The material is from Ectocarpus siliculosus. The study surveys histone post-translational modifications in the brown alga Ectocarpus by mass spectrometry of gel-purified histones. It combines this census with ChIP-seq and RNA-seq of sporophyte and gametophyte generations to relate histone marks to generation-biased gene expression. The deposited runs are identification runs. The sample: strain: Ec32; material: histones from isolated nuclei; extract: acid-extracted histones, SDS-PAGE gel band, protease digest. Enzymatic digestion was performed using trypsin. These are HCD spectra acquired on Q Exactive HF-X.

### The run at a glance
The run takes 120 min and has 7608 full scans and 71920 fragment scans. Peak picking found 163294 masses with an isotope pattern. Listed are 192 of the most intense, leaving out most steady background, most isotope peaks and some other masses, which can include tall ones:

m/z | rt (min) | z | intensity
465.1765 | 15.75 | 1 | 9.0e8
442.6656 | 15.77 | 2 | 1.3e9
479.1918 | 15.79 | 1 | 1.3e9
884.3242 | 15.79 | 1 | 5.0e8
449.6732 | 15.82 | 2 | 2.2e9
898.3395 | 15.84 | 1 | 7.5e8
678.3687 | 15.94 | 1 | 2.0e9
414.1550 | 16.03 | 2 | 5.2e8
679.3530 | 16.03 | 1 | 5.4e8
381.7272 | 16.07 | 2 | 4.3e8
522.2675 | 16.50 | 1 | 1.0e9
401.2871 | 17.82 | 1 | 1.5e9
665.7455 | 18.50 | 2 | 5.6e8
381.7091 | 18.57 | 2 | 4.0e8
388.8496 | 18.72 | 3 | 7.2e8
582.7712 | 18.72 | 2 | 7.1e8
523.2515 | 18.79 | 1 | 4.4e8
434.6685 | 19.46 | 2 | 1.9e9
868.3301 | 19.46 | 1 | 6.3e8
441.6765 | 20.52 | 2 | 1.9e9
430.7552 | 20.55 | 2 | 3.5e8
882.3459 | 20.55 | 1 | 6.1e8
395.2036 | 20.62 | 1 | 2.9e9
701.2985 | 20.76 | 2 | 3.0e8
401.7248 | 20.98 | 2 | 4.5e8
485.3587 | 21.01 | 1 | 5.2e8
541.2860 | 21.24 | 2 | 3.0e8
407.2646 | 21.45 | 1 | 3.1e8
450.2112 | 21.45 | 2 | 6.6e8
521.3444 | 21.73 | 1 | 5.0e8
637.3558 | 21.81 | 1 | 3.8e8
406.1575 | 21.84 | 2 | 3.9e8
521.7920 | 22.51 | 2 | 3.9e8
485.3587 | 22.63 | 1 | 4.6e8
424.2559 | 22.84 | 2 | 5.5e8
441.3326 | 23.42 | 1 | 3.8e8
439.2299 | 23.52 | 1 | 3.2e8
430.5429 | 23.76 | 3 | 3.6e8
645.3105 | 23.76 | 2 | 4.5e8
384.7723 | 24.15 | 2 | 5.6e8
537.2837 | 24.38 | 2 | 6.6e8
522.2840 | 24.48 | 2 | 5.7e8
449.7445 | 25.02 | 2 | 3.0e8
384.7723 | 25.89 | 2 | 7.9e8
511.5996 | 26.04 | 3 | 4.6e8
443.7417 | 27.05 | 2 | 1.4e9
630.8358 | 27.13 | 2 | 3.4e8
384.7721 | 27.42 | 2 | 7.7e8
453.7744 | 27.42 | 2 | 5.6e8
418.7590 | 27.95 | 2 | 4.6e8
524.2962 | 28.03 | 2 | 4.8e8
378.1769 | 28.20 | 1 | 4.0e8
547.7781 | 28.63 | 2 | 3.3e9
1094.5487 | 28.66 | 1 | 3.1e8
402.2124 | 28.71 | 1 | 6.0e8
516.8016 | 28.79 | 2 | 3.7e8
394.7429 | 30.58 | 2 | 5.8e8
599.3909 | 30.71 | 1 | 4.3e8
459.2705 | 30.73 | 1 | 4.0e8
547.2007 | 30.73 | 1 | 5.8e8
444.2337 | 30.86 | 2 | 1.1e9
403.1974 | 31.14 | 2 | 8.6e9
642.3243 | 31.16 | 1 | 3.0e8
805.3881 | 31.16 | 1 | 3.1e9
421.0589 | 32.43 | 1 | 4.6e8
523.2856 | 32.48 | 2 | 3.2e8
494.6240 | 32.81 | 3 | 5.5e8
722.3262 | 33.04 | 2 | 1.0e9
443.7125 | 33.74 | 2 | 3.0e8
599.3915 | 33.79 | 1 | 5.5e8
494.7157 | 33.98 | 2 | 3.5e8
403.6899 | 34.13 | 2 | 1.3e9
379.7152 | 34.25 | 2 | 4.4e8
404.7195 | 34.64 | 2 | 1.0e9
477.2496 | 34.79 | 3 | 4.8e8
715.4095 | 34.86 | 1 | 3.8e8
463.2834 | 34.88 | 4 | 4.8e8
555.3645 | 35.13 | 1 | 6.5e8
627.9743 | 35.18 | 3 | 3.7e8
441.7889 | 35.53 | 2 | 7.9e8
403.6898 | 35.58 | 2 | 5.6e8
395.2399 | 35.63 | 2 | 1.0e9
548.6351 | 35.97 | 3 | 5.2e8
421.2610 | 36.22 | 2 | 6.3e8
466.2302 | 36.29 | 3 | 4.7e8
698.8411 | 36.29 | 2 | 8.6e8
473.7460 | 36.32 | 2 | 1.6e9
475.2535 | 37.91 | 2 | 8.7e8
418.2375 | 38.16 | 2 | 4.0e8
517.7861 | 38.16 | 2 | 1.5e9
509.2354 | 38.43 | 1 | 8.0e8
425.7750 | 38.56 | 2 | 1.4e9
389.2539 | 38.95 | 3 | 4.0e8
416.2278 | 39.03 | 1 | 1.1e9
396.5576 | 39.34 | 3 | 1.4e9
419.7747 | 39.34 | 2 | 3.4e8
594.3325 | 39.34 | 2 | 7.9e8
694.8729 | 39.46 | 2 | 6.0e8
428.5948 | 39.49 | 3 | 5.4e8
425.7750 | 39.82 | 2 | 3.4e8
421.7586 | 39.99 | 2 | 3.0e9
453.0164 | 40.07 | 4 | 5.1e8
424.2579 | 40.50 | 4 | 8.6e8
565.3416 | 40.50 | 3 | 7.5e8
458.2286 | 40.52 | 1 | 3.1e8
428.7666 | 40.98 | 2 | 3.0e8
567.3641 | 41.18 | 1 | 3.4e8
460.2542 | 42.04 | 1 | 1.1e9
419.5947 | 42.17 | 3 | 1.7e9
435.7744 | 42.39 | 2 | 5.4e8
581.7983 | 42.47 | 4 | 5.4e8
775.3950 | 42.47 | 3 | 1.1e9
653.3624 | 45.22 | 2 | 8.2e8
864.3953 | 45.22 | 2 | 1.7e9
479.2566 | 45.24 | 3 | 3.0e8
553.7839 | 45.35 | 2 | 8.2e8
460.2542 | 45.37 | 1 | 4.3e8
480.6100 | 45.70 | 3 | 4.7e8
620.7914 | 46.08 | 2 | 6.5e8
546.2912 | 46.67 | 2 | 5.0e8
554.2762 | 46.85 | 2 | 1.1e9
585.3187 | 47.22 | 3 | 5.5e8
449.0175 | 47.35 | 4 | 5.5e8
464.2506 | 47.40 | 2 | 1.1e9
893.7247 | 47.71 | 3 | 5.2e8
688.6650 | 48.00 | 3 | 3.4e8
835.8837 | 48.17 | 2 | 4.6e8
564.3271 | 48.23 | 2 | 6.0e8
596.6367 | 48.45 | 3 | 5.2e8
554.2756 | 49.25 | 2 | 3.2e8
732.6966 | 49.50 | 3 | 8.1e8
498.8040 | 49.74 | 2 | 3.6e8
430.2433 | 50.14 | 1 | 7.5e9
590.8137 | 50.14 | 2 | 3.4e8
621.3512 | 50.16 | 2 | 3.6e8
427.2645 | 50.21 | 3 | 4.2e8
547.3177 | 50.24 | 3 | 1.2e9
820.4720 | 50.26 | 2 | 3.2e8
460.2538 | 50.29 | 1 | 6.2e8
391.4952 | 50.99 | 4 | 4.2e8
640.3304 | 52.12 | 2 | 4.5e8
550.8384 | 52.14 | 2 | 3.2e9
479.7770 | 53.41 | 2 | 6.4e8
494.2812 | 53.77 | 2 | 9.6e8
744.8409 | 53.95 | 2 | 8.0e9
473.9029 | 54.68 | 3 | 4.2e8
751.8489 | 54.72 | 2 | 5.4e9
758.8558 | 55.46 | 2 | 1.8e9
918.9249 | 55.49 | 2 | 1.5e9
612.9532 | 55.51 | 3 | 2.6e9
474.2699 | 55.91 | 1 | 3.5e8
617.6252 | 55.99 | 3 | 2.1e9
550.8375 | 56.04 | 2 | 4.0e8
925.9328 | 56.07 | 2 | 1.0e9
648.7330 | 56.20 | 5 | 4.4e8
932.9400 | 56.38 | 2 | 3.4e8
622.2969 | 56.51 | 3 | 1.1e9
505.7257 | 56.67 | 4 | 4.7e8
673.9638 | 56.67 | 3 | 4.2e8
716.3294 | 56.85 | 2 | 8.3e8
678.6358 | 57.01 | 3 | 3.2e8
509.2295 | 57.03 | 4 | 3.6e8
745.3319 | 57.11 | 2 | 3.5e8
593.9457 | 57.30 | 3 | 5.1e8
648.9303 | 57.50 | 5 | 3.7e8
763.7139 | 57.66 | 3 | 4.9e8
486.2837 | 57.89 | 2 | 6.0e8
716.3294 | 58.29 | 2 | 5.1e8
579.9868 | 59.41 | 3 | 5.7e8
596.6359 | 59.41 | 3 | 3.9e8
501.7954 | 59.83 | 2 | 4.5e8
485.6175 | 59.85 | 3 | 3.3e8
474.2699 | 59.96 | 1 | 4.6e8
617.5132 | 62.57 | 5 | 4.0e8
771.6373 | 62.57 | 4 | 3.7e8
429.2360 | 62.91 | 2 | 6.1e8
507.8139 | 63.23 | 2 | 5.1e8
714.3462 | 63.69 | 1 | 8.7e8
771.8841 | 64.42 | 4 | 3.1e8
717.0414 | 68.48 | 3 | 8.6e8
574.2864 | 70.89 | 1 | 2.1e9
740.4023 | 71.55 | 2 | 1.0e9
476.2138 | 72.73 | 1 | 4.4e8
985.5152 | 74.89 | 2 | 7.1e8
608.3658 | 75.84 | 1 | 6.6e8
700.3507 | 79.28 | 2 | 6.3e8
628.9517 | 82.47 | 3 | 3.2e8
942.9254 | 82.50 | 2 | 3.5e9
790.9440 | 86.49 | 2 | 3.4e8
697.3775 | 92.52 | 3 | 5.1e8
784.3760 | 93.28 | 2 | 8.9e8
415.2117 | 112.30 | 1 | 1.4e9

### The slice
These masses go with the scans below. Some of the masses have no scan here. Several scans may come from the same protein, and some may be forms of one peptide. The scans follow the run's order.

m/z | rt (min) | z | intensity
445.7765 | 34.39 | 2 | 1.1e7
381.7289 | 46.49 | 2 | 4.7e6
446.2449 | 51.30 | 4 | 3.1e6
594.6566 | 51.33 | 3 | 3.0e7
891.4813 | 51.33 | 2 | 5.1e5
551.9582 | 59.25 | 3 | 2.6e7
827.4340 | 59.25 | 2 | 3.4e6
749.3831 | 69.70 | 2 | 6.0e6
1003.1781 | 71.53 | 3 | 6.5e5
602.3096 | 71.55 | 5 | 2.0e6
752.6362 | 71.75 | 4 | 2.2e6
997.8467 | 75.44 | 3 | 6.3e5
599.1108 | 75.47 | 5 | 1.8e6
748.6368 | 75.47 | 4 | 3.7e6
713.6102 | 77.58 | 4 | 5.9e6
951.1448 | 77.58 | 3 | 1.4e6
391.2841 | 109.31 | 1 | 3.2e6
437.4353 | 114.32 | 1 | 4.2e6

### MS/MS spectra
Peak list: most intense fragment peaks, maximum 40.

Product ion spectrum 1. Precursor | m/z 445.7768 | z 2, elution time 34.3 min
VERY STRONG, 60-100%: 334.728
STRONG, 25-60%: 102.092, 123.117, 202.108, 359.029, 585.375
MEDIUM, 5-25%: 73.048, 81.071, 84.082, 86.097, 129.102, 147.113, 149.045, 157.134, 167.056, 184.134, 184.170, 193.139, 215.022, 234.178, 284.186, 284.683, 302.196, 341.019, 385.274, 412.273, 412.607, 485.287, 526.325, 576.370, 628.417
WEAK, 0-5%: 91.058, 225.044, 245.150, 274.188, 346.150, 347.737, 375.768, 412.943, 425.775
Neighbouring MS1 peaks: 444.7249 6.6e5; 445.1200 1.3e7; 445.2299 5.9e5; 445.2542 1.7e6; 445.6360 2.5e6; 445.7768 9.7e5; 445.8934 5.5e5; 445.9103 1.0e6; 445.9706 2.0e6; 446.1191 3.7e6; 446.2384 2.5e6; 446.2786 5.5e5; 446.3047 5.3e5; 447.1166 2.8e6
Labelled peaks: 84.082 Imm-K-17, 129.102 y1-18, 86.097 Imm-L/I, 147.113 y1
Candidate sequences:
#1 KLNAFGLK (confidence 0.60)
From: Ubiquinol cytochrome c reductase subunit QCR7 (QCR, D8LK78), if the peptide is right

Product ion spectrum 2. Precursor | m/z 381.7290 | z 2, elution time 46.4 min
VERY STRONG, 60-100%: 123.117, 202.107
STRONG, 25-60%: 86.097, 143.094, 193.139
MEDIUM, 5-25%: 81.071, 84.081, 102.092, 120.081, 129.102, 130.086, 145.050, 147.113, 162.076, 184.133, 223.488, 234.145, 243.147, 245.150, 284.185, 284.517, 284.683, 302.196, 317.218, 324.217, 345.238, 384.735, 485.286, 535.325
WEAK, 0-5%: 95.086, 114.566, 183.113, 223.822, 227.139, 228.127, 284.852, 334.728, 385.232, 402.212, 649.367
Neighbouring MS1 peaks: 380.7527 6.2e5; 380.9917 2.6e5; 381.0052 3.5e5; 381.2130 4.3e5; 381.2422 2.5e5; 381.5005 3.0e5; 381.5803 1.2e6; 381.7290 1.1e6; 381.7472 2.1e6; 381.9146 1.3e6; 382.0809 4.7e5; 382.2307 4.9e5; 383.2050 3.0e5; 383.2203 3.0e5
Labelled peaks: 86.097 Imm-L/I, 147.113 y1, 130.086 y1-17, 84.081 Imm-K-17, 129.102 y1-18, 317.218 y3, 120.081 Imm-F, 535.325 y5, 649.367 y6
Candidate sequences:
#1 LNAFGLK (confidence 0.75)
From: Ubiquinol cytochrome c reductase subunit QCR7 (QCR, D8LK78), if the peptide is right

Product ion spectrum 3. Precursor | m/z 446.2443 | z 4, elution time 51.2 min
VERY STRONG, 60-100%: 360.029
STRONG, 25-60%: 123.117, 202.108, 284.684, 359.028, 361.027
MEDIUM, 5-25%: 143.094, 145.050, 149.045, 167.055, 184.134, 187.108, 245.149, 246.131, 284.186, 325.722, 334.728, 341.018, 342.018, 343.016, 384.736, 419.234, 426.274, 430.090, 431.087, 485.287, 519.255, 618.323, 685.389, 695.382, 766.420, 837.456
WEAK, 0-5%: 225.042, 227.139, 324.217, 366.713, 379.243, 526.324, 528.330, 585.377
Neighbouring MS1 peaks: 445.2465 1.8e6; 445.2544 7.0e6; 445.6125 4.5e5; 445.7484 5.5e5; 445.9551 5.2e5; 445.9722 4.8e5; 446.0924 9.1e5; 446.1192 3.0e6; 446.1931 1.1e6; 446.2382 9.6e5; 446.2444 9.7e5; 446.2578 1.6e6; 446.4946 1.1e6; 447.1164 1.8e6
Labelled peaks: 519.255 b5, 837.456 y7, 419.234 y7^2, 618.323 b6, 695.382 y5, 766.420 y6
Candidate sequences:
#1 KAGDFVLDVAATQYKR (confidence 0.90)
From: Ubiquinol cytochrome c reductase subunit QCR7 (QCR, D8LK78)

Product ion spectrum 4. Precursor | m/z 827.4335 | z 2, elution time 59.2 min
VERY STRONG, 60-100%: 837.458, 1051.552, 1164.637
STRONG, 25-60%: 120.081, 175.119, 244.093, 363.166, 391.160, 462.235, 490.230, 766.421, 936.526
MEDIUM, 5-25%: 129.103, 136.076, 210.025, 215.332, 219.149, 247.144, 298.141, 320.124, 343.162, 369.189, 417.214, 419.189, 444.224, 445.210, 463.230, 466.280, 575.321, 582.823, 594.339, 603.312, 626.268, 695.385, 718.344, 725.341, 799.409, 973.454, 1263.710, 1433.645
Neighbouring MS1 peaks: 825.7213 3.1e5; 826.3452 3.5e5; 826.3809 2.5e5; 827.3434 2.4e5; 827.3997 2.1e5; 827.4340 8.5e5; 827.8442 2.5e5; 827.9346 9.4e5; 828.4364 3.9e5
Compared with scan 3, the neutral mass is about 128.10 Da lighter. Recurring here: that scan's y5, y6 and y7. Moved by the same mass: scan 3's b5 to 391.160 (b4 here), b6 to 490.230 (b5 here).
Labelled peaks: 1164.637 y10, 1051.552 y9, 837.458 y7, 363.166 a4, 244.093 b3, 766.421 y6, 936.526 y8, 391.160 b4, 462.235 a5, 490.230 b5, 175.119 y1, 120.081 Imm-F, 1263.710 y11, 695.385 y5, 247.144 int FV, 136.076 Imm-Y, 718.344 b7, 419.189 int GDFV, 219.149 int FV-28, 320.124 int GDF, 594.339 y4, 582.823 y10^2, 603.312 b6, 466.280 y3, 575.321 a6
Candidate sequences:
#1 AGDFVLDVAATQYKR (confidence 0.99)
From: Ubiquinol cytochrome c reductase subunit QCR7 (QCR, D8LK78)

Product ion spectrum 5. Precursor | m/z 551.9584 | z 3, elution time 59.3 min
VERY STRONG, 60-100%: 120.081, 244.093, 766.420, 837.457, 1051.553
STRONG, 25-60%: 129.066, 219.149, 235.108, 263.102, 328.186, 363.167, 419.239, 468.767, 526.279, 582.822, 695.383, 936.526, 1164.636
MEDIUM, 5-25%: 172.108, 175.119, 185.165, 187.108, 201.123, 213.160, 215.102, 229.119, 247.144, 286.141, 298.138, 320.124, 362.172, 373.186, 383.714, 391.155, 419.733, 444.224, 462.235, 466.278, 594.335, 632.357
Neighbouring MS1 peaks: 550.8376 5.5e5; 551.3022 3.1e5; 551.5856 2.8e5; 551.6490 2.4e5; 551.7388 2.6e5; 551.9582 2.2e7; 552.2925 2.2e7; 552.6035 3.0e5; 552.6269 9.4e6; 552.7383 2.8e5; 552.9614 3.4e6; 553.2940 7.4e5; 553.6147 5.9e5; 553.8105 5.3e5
Same neutral mass as scan 4, at another charge and at about the same time. Shared peaks include scan 4's y4, y5, y6, y7, y8, y9, y10 and y10^2.
Labelled peaks: 837.457 y7, 244.093 b3, 766.420 y6, 120.081 Imm-F, 1051.553 y9, 582.822 y10^2, 695.383 y5, 129.066 b2, 328.186 int VLD, 235.108 int DF-28, 936.526 y8, 263.102 int DF, 219.149 int FV-28, 1164.636 y10, 526.279 y9^2, 468.767 y8^2, 229.119 int LD, 175.119 y1, 185.165 int VL-28, 247.144 int FV, 320.124 int GDF, 187.108 int DV-28, 632.357 y11^2, 594.335 y4, 362.172 int DFV, 213.160 int VL, 466.278 y3, 215.102 int DV, 286.141 int DVA, 201.123 int LD-28, 383.714 y6^2
Candidate sequences:
#1 AGDFVLDVAATQYKR (confidence 0.99)
From: Ubiquinol cytochrome c reductase subunit QCR7 (QCR, D8LK78)

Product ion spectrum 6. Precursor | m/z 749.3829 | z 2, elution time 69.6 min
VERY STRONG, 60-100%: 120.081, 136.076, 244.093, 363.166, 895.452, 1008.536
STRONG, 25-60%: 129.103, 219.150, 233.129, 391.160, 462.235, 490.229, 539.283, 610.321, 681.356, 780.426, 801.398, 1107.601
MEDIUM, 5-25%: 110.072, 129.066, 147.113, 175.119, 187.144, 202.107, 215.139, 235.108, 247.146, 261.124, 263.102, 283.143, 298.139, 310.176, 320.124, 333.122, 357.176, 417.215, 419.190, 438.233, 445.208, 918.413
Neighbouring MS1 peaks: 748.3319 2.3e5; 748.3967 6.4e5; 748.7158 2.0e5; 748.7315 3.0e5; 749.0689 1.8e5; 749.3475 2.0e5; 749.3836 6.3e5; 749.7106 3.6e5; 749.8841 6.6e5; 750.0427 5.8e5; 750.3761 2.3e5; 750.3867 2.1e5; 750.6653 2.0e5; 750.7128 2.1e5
Relative to scan 4, this peptide measures about 156.10 Da lighter. Shared peaks include scan 4's b3, b4 and b5. Moved by the same mass: scan 4's y3 to 310.176 (y2 here), y4 to 438.233 (y3 here), y5 to 539.283 (y4 here), y6 to 610.321 (y5 here), y7 to 681.356 (y6 here).
Labelled peaks: 1008.536 y9, 120.081 Imm-F, 244.093 b3, 363.166 a4, 895.452 y8, 136.076 Imm-Y, 681.356 y6, 391.160 b4, 129.103 y1-18, 462.235 a5, 490.229 b5, 610.321 y5, 780.426 y7, 539.283 y4, 219.150 int FV-28, 1107.601 y10, 247.146 int FV, 310.176 y2, 147.113 y1, 438.233 y3, 320.124 int GDF, 263.102 int DF, 235.108 int DF-28, 357.176 int DVAA, 129.066 b2, 419.190 int GDFV
Candidate sequences:
#1 AGDFVLDVAATQYK (confidence 0.99)
From: Ubiquinol cytochrome c reductase subunit QCR7 (QCR, D8LK78)

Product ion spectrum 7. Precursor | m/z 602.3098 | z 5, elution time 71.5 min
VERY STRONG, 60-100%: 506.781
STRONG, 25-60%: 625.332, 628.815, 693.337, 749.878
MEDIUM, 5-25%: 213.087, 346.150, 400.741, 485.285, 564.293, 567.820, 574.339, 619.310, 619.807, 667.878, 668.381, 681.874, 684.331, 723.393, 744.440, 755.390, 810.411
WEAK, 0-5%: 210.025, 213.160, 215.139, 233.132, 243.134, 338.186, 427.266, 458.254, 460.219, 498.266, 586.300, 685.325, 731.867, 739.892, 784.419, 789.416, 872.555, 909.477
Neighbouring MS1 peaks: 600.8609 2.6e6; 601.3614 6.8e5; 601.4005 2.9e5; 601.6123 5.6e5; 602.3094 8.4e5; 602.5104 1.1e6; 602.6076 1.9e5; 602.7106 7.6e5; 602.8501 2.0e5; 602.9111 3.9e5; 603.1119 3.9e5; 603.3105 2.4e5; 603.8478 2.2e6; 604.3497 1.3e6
Labelled peaks: 506.781 y9^2, 693.337 y12^2, 628.815 y11^2, 625.332 b11^2, 749.878 y13^2, 400.741 y7^2, 681.874 b12^2, 744.440 b7, 755.390 b13^2, 684.331 y12-18^2, 564.293 y10^2, 213.087 int DP, 619.807 y11-18^2, 567.820 b10^2, 574.339 b5, 458.254 y8^2, 338.186 y9^3, 215.139 int IE-28, 427.266 b4, 243.134 int IE, 498.266 y9-17^2
Candidate sequences:
#1 KLNAFGLKFDDLM(ox)IEEDPDVAEAVRR (confidence 0.99)
From: Ubiquinol cytochrome c reductase subunit QCR7 (QCR, D8LK78)

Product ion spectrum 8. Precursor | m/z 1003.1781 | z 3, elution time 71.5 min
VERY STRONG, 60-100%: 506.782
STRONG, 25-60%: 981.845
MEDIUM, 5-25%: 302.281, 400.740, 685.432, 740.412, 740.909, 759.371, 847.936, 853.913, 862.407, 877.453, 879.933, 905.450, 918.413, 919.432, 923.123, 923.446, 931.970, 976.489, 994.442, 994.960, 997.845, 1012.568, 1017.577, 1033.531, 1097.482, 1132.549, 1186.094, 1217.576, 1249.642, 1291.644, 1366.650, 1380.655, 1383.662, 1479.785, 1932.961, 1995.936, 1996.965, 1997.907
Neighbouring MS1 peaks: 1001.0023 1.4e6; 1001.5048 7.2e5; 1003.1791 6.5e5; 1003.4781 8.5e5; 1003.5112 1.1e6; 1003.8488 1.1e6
Labelled peaks: 506.782 y9^2, 981.845 parent-64^3, 400.740 y7^2, 1012.568 y9, 994.960 y17^2, 1995.936 b17, 931.970 b16-18^2, 1132.549 y19^2, 1383.662 y24^2, 1217.576 y21^2, 879.933 y15^2, 847.936 y15-64^2, 1249.642 b11
Candidate sequences:
#1 KLNAFGLKFDDLM(ox)IEEDPDVAEAVRR (confidence 0.90)
From: Ubiquinol cytochrome c reductase subunit QCR7 (QCR, D8LK78)

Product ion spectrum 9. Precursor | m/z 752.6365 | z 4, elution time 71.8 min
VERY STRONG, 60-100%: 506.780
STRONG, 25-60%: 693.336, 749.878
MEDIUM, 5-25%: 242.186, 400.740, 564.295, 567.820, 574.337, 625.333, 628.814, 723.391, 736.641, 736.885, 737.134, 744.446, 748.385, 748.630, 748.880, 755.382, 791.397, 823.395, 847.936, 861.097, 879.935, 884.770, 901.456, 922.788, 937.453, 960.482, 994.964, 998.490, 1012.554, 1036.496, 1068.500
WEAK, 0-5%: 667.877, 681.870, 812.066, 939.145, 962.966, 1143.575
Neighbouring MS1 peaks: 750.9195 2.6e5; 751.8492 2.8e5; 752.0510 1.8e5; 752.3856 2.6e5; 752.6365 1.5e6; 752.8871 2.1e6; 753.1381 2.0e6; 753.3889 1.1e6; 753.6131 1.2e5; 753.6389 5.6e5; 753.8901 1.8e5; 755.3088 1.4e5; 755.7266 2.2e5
The same neutral mass as scan 7, at another charge and at about the same time. The peaks in common include that scan's b11^2, b12^2, y7^2, y9^2, y10^2, y11^2, y12^2 and y13^2.
Labelled peaks: 506.780 y9^2, 749.878 y13^2, 693.336 y12^2, 736.885 parent-64^4 iso1, 823.395 y14^2, 400.740 y7^2, 737.134 parent-64^4 iso2, 791.397 y14-64^2, 922.788 y24^3, 628.814 y11^2, 744.446 b7, 736.641 parent-64^4, 748.630 parent-17^4 iso1, 748.880 parent-17^4 iso2, 960.482 y25^3, 1012.554 y9, 1068.500 y18^2, 748.385 parent-17^4, 879.935 y15^2, 625.333 b11^2, 564.295 y10^2, 861.097 y22^3, 567.820 b10^2, 937.453 y16^2, 847.936 y15-64^2, 994.964 y17^2, 998.490 b17^2, 574.337 b5, 242.186 b2, 1036.496 y18-64^2, 884.770 y23^3, 812.066 y21^3, 681.870 b12^2, 962.966 y17-64^2
Candidate sequences:
#1 KLNAFGLKFDDLM(ox)IEEDPDVAEAVRR (confidence 0.99)
From: Ubiquinol cytochrome c reductase subunit QCR7 (QCR, D8LK78)

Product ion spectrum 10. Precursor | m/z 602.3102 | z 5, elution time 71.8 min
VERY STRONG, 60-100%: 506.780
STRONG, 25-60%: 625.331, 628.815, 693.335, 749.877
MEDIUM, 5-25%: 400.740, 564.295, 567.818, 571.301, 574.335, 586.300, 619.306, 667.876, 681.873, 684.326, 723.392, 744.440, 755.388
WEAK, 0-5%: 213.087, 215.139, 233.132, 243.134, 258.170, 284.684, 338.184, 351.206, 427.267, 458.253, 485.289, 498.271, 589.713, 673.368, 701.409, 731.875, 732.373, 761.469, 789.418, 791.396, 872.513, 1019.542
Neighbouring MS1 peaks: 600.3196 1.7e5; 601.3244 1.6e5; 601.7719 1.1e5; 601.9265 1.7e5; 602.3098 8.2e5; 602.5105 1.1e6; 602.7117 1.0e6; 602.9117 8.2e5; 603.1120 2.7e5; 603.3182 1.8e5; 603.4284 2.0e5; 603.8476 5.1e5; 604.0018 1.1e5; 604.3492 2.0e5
Same precursor as scan 7 and at about the same time. Shared peaks include scan 7's b13^2, y7^2, y8^2, y9^2, y10^2, y11^2, y12^2 and y13^2.
Labelled peaks: 506.780 y9^2, 749.877 y13^2, 693.335 y12^2, 628.815 y11^2, 625.331 b11^2, 681.873 b12^2, 400.740 y7^2, 744.440 b7, 755.388 b13^2, 564.295 y10^2, 684.326 y12-18^2, 567.818 b10^2, 574.335 b5, 427.267 b4, 213.087 int DP, 498.271 y9-17^2, 458.253 y8^2, 701.409 y6, 351.206 y6^2, 243.134 int IE, 215.139 int IE-28
Candidate sequences:
#1 KLNAFGLKFDDLM(ox)IEEDPDVAEAVRR (confidence 0.99)
From: Ubiquinol cytochrome c reductase subunit QCR7 (QCR, D8LK78)

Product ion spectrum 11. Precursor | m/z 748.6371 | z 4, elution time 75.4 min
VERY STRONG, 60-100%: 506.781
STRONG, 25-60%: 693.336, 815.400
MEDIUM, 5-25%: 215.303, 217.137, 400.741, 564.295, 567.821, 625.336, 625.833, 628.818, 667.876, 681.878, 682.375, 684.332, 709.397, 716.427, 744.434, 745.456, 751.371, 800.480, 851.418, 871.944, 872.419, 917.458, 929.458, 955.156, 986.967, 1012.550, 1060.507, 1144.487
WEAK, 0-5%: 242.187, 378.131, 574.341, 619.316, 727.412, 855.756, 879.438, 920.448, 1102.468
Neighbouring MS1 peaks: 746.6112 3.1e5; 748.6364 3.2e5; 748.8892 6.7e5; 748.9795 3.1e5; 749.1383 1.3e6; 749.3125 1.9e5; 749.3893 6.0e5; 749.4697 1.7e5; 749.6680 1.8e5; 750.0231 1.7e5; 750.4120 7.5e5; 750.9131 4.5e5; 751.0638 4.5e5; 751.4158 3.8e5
Compared with scan 8, the neutral mass is about 15.99 Da lighter. Recurring here: that scan's y7^2, y9 and y9^2. Shifted by that mass, divided by the ion's charge: scan 8's y15^2 to 871.944, y17^2 to 986.967.
Labelled peaks: 506.781 y9^2, 815.400 y14^2, 693.336 y12^2, 400.741 y7^2, 1060.507 y18^2, 744.434 b7, 986.967 y17^2, 871.944 y15^2, 628.818 y11^2, 917.458 y24^3, 929.458 y16^2, 625.833 b11^2 iso1, 625.336 b11^2, 1012.550 y9, 567.821 b10^2, 564.295 y10^2, 955.156 y25^3, 684.332 y12-18^2, 682.375 b12^2 iso1, 681.878 b12^2, 800.480 y7, 879.438 y23^3, 855.756 y22^3, 920.448 y16-18^2, 727.412 b7-17, 574.341 b5, 378.131 int FDD, 242.187 b2
Candidate sequences:
#1 KLNAFGLKFDDLMIEEDPDVAEAVRR (confidence 0.99)
From: Ubiquinol cytochrome c reductase subunit QCR7 (QCR, D8LK78)

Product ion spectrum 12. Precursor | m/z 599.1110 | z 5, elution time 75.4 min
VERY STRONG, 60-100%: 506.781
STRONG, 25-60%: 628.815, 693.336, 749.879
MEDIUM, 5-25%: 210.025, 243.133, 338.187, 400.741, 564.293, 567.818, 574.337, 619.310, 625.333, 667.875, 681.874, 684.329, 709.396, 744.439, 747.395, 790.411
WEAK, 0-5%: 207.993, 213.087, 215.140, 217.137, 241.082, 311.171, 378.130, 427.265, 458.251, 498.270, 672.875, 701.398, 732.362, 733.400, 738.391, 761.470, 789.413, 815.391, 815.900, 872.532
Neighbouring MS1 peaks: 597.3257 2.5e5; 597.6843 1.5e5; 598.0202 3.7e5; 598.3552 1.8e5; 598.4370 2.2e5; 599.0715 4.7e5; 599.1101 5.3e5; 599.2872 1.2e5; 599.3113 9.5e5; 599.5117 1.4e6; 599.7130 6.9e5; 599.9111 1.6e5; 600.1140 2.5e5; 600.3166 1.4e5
The same neutral mass as scan 11, at another charge and at about the same time. The peaks in common include that scan's b11^2, b12^2, y7^2, y9^2, y10^2, y11^2, y12^2 and y14^2.
Labelled peaks: 506.781 y9^2, 693.336 y12^2, 749.879 y13^2, 628.815 y11^2, 400.741 y7^2, 625.333 b11^2, 681.874 b12^2, 564.293 y10^2, 744.439 b7, 684.329 y12-18^2, 747.395 b13^2, 567.818 b10^2, 243.133 int IE, 574.337 b5, 338.187 y9^3, 215.140 int IE-28, 213.087 int DP, 872.532 b8, 378.130 int FDD, 815.391 y14^2, 458.251 y8^2, 701.398 y6, 427.265 b4, 498.270 y9-17^2, 738.391 b13-18^2, 672.875 b12-18^2
Candidate sequences:
#1 KLNAFGLKFDDLMIEEDPDVAEAVRR (confidence 0.99)
From: Ubiquinol cytochrome c reductase subunit QCR7 (QCR, D8LK78)

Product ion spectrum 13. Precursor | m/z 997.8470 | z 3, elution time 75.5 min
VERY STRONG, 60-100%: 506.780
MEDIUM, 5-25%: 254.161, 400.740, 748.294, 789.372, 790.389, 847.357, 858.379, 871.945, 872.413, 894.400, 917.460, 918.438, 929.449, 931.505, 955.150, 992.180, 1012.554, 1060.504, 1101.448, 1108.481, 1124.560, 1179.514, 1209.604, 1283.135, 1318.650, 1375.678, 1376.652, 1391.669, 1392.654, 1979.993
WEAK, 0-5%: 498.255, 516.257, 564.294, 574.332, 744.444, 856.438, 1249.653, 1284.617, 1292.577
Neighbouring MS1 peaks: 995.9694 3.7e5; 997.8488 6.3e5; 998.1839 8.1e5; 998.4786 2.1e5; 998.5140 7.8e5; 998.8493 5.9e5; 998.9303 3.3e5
The same neutral mass as scan 11, at another charge and at about the same time. Shared peaks include scan 11's y9, y9^2, y10^2, y15^2, y16^2, y18^2, y24^3 and y25^3.
Labelled peaks: 506.780 y9^2, 400.740 y7^2, 1979.993 b17, 1209.604 y21^2, 1012.554 y9, 992.180 parent-17^3, 1283.135 y22^2, 917.460 y24^3, 1060.504 y18^2, 1124.560 y19^2, 871.945 y15^2, 955.150 y25^3, 1375.678 y24^2, 929.449 y16^2, 1318.650 y23^2, 1249.653 b11, 744.444 b7, 564.294 y10^2, 574.332 b5
Candidate sequences:
#1 KLNAFGLKFDDLMIEEDPDVAEAVRR (confidence 0.90)
From: Ubiquinol cytochrome c reductase subunit QCR7 (QCR, D8LK78)

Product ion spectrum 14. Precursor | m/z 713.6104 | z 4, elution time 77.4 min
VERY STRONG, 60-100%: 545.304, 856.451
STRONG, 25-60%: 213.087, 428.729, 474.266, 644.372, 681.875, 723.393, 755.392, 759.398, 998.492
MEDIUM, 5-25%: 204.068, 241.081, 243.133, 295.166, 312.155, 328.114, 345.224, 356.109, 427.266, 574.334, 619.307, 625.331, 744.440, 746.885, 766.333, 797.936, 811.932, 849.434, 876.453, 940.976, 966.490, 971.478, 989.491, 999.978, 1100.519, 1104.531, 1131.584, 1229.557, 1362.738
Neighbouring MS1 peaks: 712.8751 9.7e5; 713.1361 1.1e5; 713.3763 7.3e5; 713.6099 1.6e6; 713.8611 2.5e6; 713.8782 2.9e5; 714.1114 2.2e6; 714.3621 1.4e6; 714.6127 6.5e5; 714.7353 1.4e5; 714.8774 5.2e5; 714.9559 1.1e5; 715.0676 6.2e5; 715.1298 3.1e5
Compared with scan 7, this peptide measures about 156.10 Da lighter. Shared peaks include scan 7's b4, b5, b7, b11^2, b12^2 and b13^2. Moved by the same mass, divided by the ion's charge: scan 7's y9^2 to 428.729 (y8^2 here).
Labelled peaks: 856.451 y8, 545.304 y5, 644.372 y6, 428.729 y8^2, 755.392 b13^2, 474.266 y4, 213.087 int DP, 759.398 y7, 998.492 b17^2, 681.875 b12^2, 1100.519 y10, 345.224 y3, 625.331 b11^2, 971.478 y9, 744.440 b7, 811.932 b14^2, 1104.531 b19^2, 876.453 b15^2, 574.334 b5, 328.114 int DPD, 243.133 int IE, 312.155 int PDV, 427.266 b4, 1229.557 y11, 746.885 b13-17^2, 940.976 b16^2, 989.491 b17-18^2, 1362.738 b12
Candidate sequences:
#1 KLNAFGLKFDDLM(ox)IEEDPDVAEAVR (confidence 0.99)
From: Ubiquinol cytochrome c reductase subunit QCR7 (QCR, D8LK78)

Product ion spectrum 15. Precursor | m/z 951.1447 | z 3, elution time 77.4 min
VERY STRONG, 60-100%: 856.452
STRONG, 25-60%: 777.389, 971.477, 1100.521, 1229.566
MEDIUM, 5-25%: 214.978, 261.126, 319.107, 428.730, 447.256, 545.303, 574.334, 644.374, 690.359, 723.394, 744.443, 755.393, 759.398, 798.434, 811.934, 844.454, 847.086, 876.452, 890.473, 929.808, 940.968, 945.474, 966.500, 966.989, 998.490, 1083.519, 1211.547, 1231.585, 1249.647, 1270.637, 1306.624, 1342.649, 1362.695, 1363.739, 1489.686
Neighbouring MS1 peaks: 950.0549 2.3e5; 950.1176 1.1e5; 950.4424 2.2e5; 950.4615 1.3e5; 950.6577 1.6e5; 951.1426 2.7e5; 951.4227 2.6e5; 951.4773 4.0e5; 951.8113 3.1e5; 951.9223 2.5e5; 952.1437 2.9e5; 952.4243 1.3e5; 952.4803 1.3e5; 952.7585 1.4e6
Same neutral mass as scan 14, in a different charge state and at about the same time. Recurring here: that scan's y5, y6, y7, y8, y8^2, y9, y10 and y11.
Labelled peaks: 856.452 y8, 1100.521 y10, 1229.566 y11, 971.477 y9, 1342.649 y12, 644.374 y6, 755.393 b13^2, 744.443 b7, 998.490 b17^2, 545.303 y5, 1249.647 b11, 811.934 b14^2, 876.452 b15^2, 428.730 y8^2, 929.808 parent-64^3, 759.398 y7, 945.474 parent-17^3, 574.334 b5, 1489.686 y13, 1211.547 y11-18, 261.126 int LM(ox), 940.968 b16^2
Candidate sequences:
#1 KLNAFGLKFDDLM(ox)IEEDPDVAEAVR (confidence 0.99)
From: Ubiquinol cytochrome c reductase subunit QCR7 (QCR, D8LK78)

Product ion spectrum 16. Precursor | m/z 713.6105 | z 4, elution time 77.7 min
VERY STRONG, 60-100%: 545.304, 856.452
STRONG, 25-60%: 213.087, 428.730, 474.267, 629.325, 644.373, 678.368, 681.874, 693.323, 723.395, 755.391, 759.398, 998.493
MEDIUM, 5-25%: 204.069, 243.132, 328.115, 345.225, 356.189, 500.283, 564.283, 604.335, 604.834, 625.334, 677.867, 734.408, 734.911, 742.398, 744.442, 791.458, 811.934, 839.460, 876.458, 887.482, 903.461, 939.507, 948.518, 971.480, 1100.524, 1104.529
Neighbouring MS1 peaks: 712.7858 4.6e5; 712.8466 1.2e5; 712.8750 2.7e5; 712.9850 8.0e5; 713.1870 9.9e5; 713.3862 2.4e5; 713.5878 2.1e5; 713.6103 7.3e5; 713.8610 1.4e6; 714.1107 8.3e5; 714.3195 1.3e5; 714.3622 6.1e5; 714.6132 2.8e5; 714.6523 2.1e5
The same precursor as scan 14 and at about the same time. Shared peaks include scan 14's y4, y5, y6, y7, y8, y8^2, y9 and y10.
Labelled peaks: 856.452 y8, 545.304 y5, 644.373 y6, 755.391 b13^2, 428.730 y8^2, 213.087 int DP, 474.267 y4, 759.398 y7, 681.874 b12^2, 998.493 b17^2, 1100.524 y10, 971.480 y9, 744.442 b7, 345.225 y3, 625.334 b11^2, 1104.529 b19^2, 876.458 b15^2, 811.934 b14^2, 243.132 int IE, 328.115 int DPD
Candidate sequences:
#1 KLNAFGLKFDDLM(ox)IEEDPDVAEAVR (confidence 0.99)
From: Ubiquinol cytochrome c reductase subunit QCR7 (QCR, D8LK78)

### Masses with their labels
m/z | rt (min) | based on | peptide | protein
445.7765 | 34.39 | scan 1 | KLNAFGLK (uncertain) | QCR, if the peptide is right
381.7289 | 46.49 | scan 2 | LNAFGLK (uncertain) | QCR, if the peptide is right
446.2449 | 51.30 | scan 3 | KAGDFVLDVAATQYKR | QCR
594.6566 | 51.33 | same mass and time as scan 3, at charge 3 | KAGDFVLDVAATQYKR | QCR
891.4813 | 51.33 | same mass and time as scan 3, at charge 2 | KAGDFVLDVAATQYKR | QCR
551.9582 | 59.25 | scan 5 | AGDFVLDVAATQYKR | QCR
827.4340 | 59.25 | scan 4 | AGDFVLDVAATQYKR | QCR
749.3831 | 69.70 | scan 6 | AGDFVLDVAATQYK | QCR
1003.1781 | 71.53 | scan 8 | KLNAFGLKFDDLM(ox)IEEDPDVAEAVRR | QCR
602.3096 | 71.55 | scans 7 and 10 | KLNAFGLKFDDLM(ox)IEEDPDVAEAVRR | QCR
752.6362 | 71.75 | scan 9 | KLNAFGLKFDDLM(ox)IEEDPDVAEAVRR | QCR
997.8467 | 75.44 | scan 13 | KLNAFGLKFDDLMIEEDPDVAEAVRR | QCR
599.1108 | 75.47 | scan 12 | KLNAFGLKFDDLMIEEDPDVAEAVRR | QCR
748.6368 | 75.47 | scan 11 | KLNAFGLKFDDLMIEEDPDVAEAVRR | QCR
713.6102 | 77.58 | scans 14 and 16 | KLNAFGLKFDDLM(ox)IEEDPDVAEAVR | QCR
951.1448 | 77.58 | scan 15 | KLNAFGLKFDDLM(ox)IEEDPDVAEAVR | QCR
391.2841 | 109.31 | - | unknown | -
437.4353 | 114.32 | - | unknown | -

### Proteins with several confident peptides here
- Scans 3, 4, 5, 6, 7, 8, 9, 10, 11, 12, 13, 14, 15 and 16: 5 peptides of Ubiquinol cytochrome c reductase subunit QCR7 (QCR, D8LK78). These scans cover residues 7-22 and 27-52 of its 113 residues. Scans 1 and 2 may belong here too.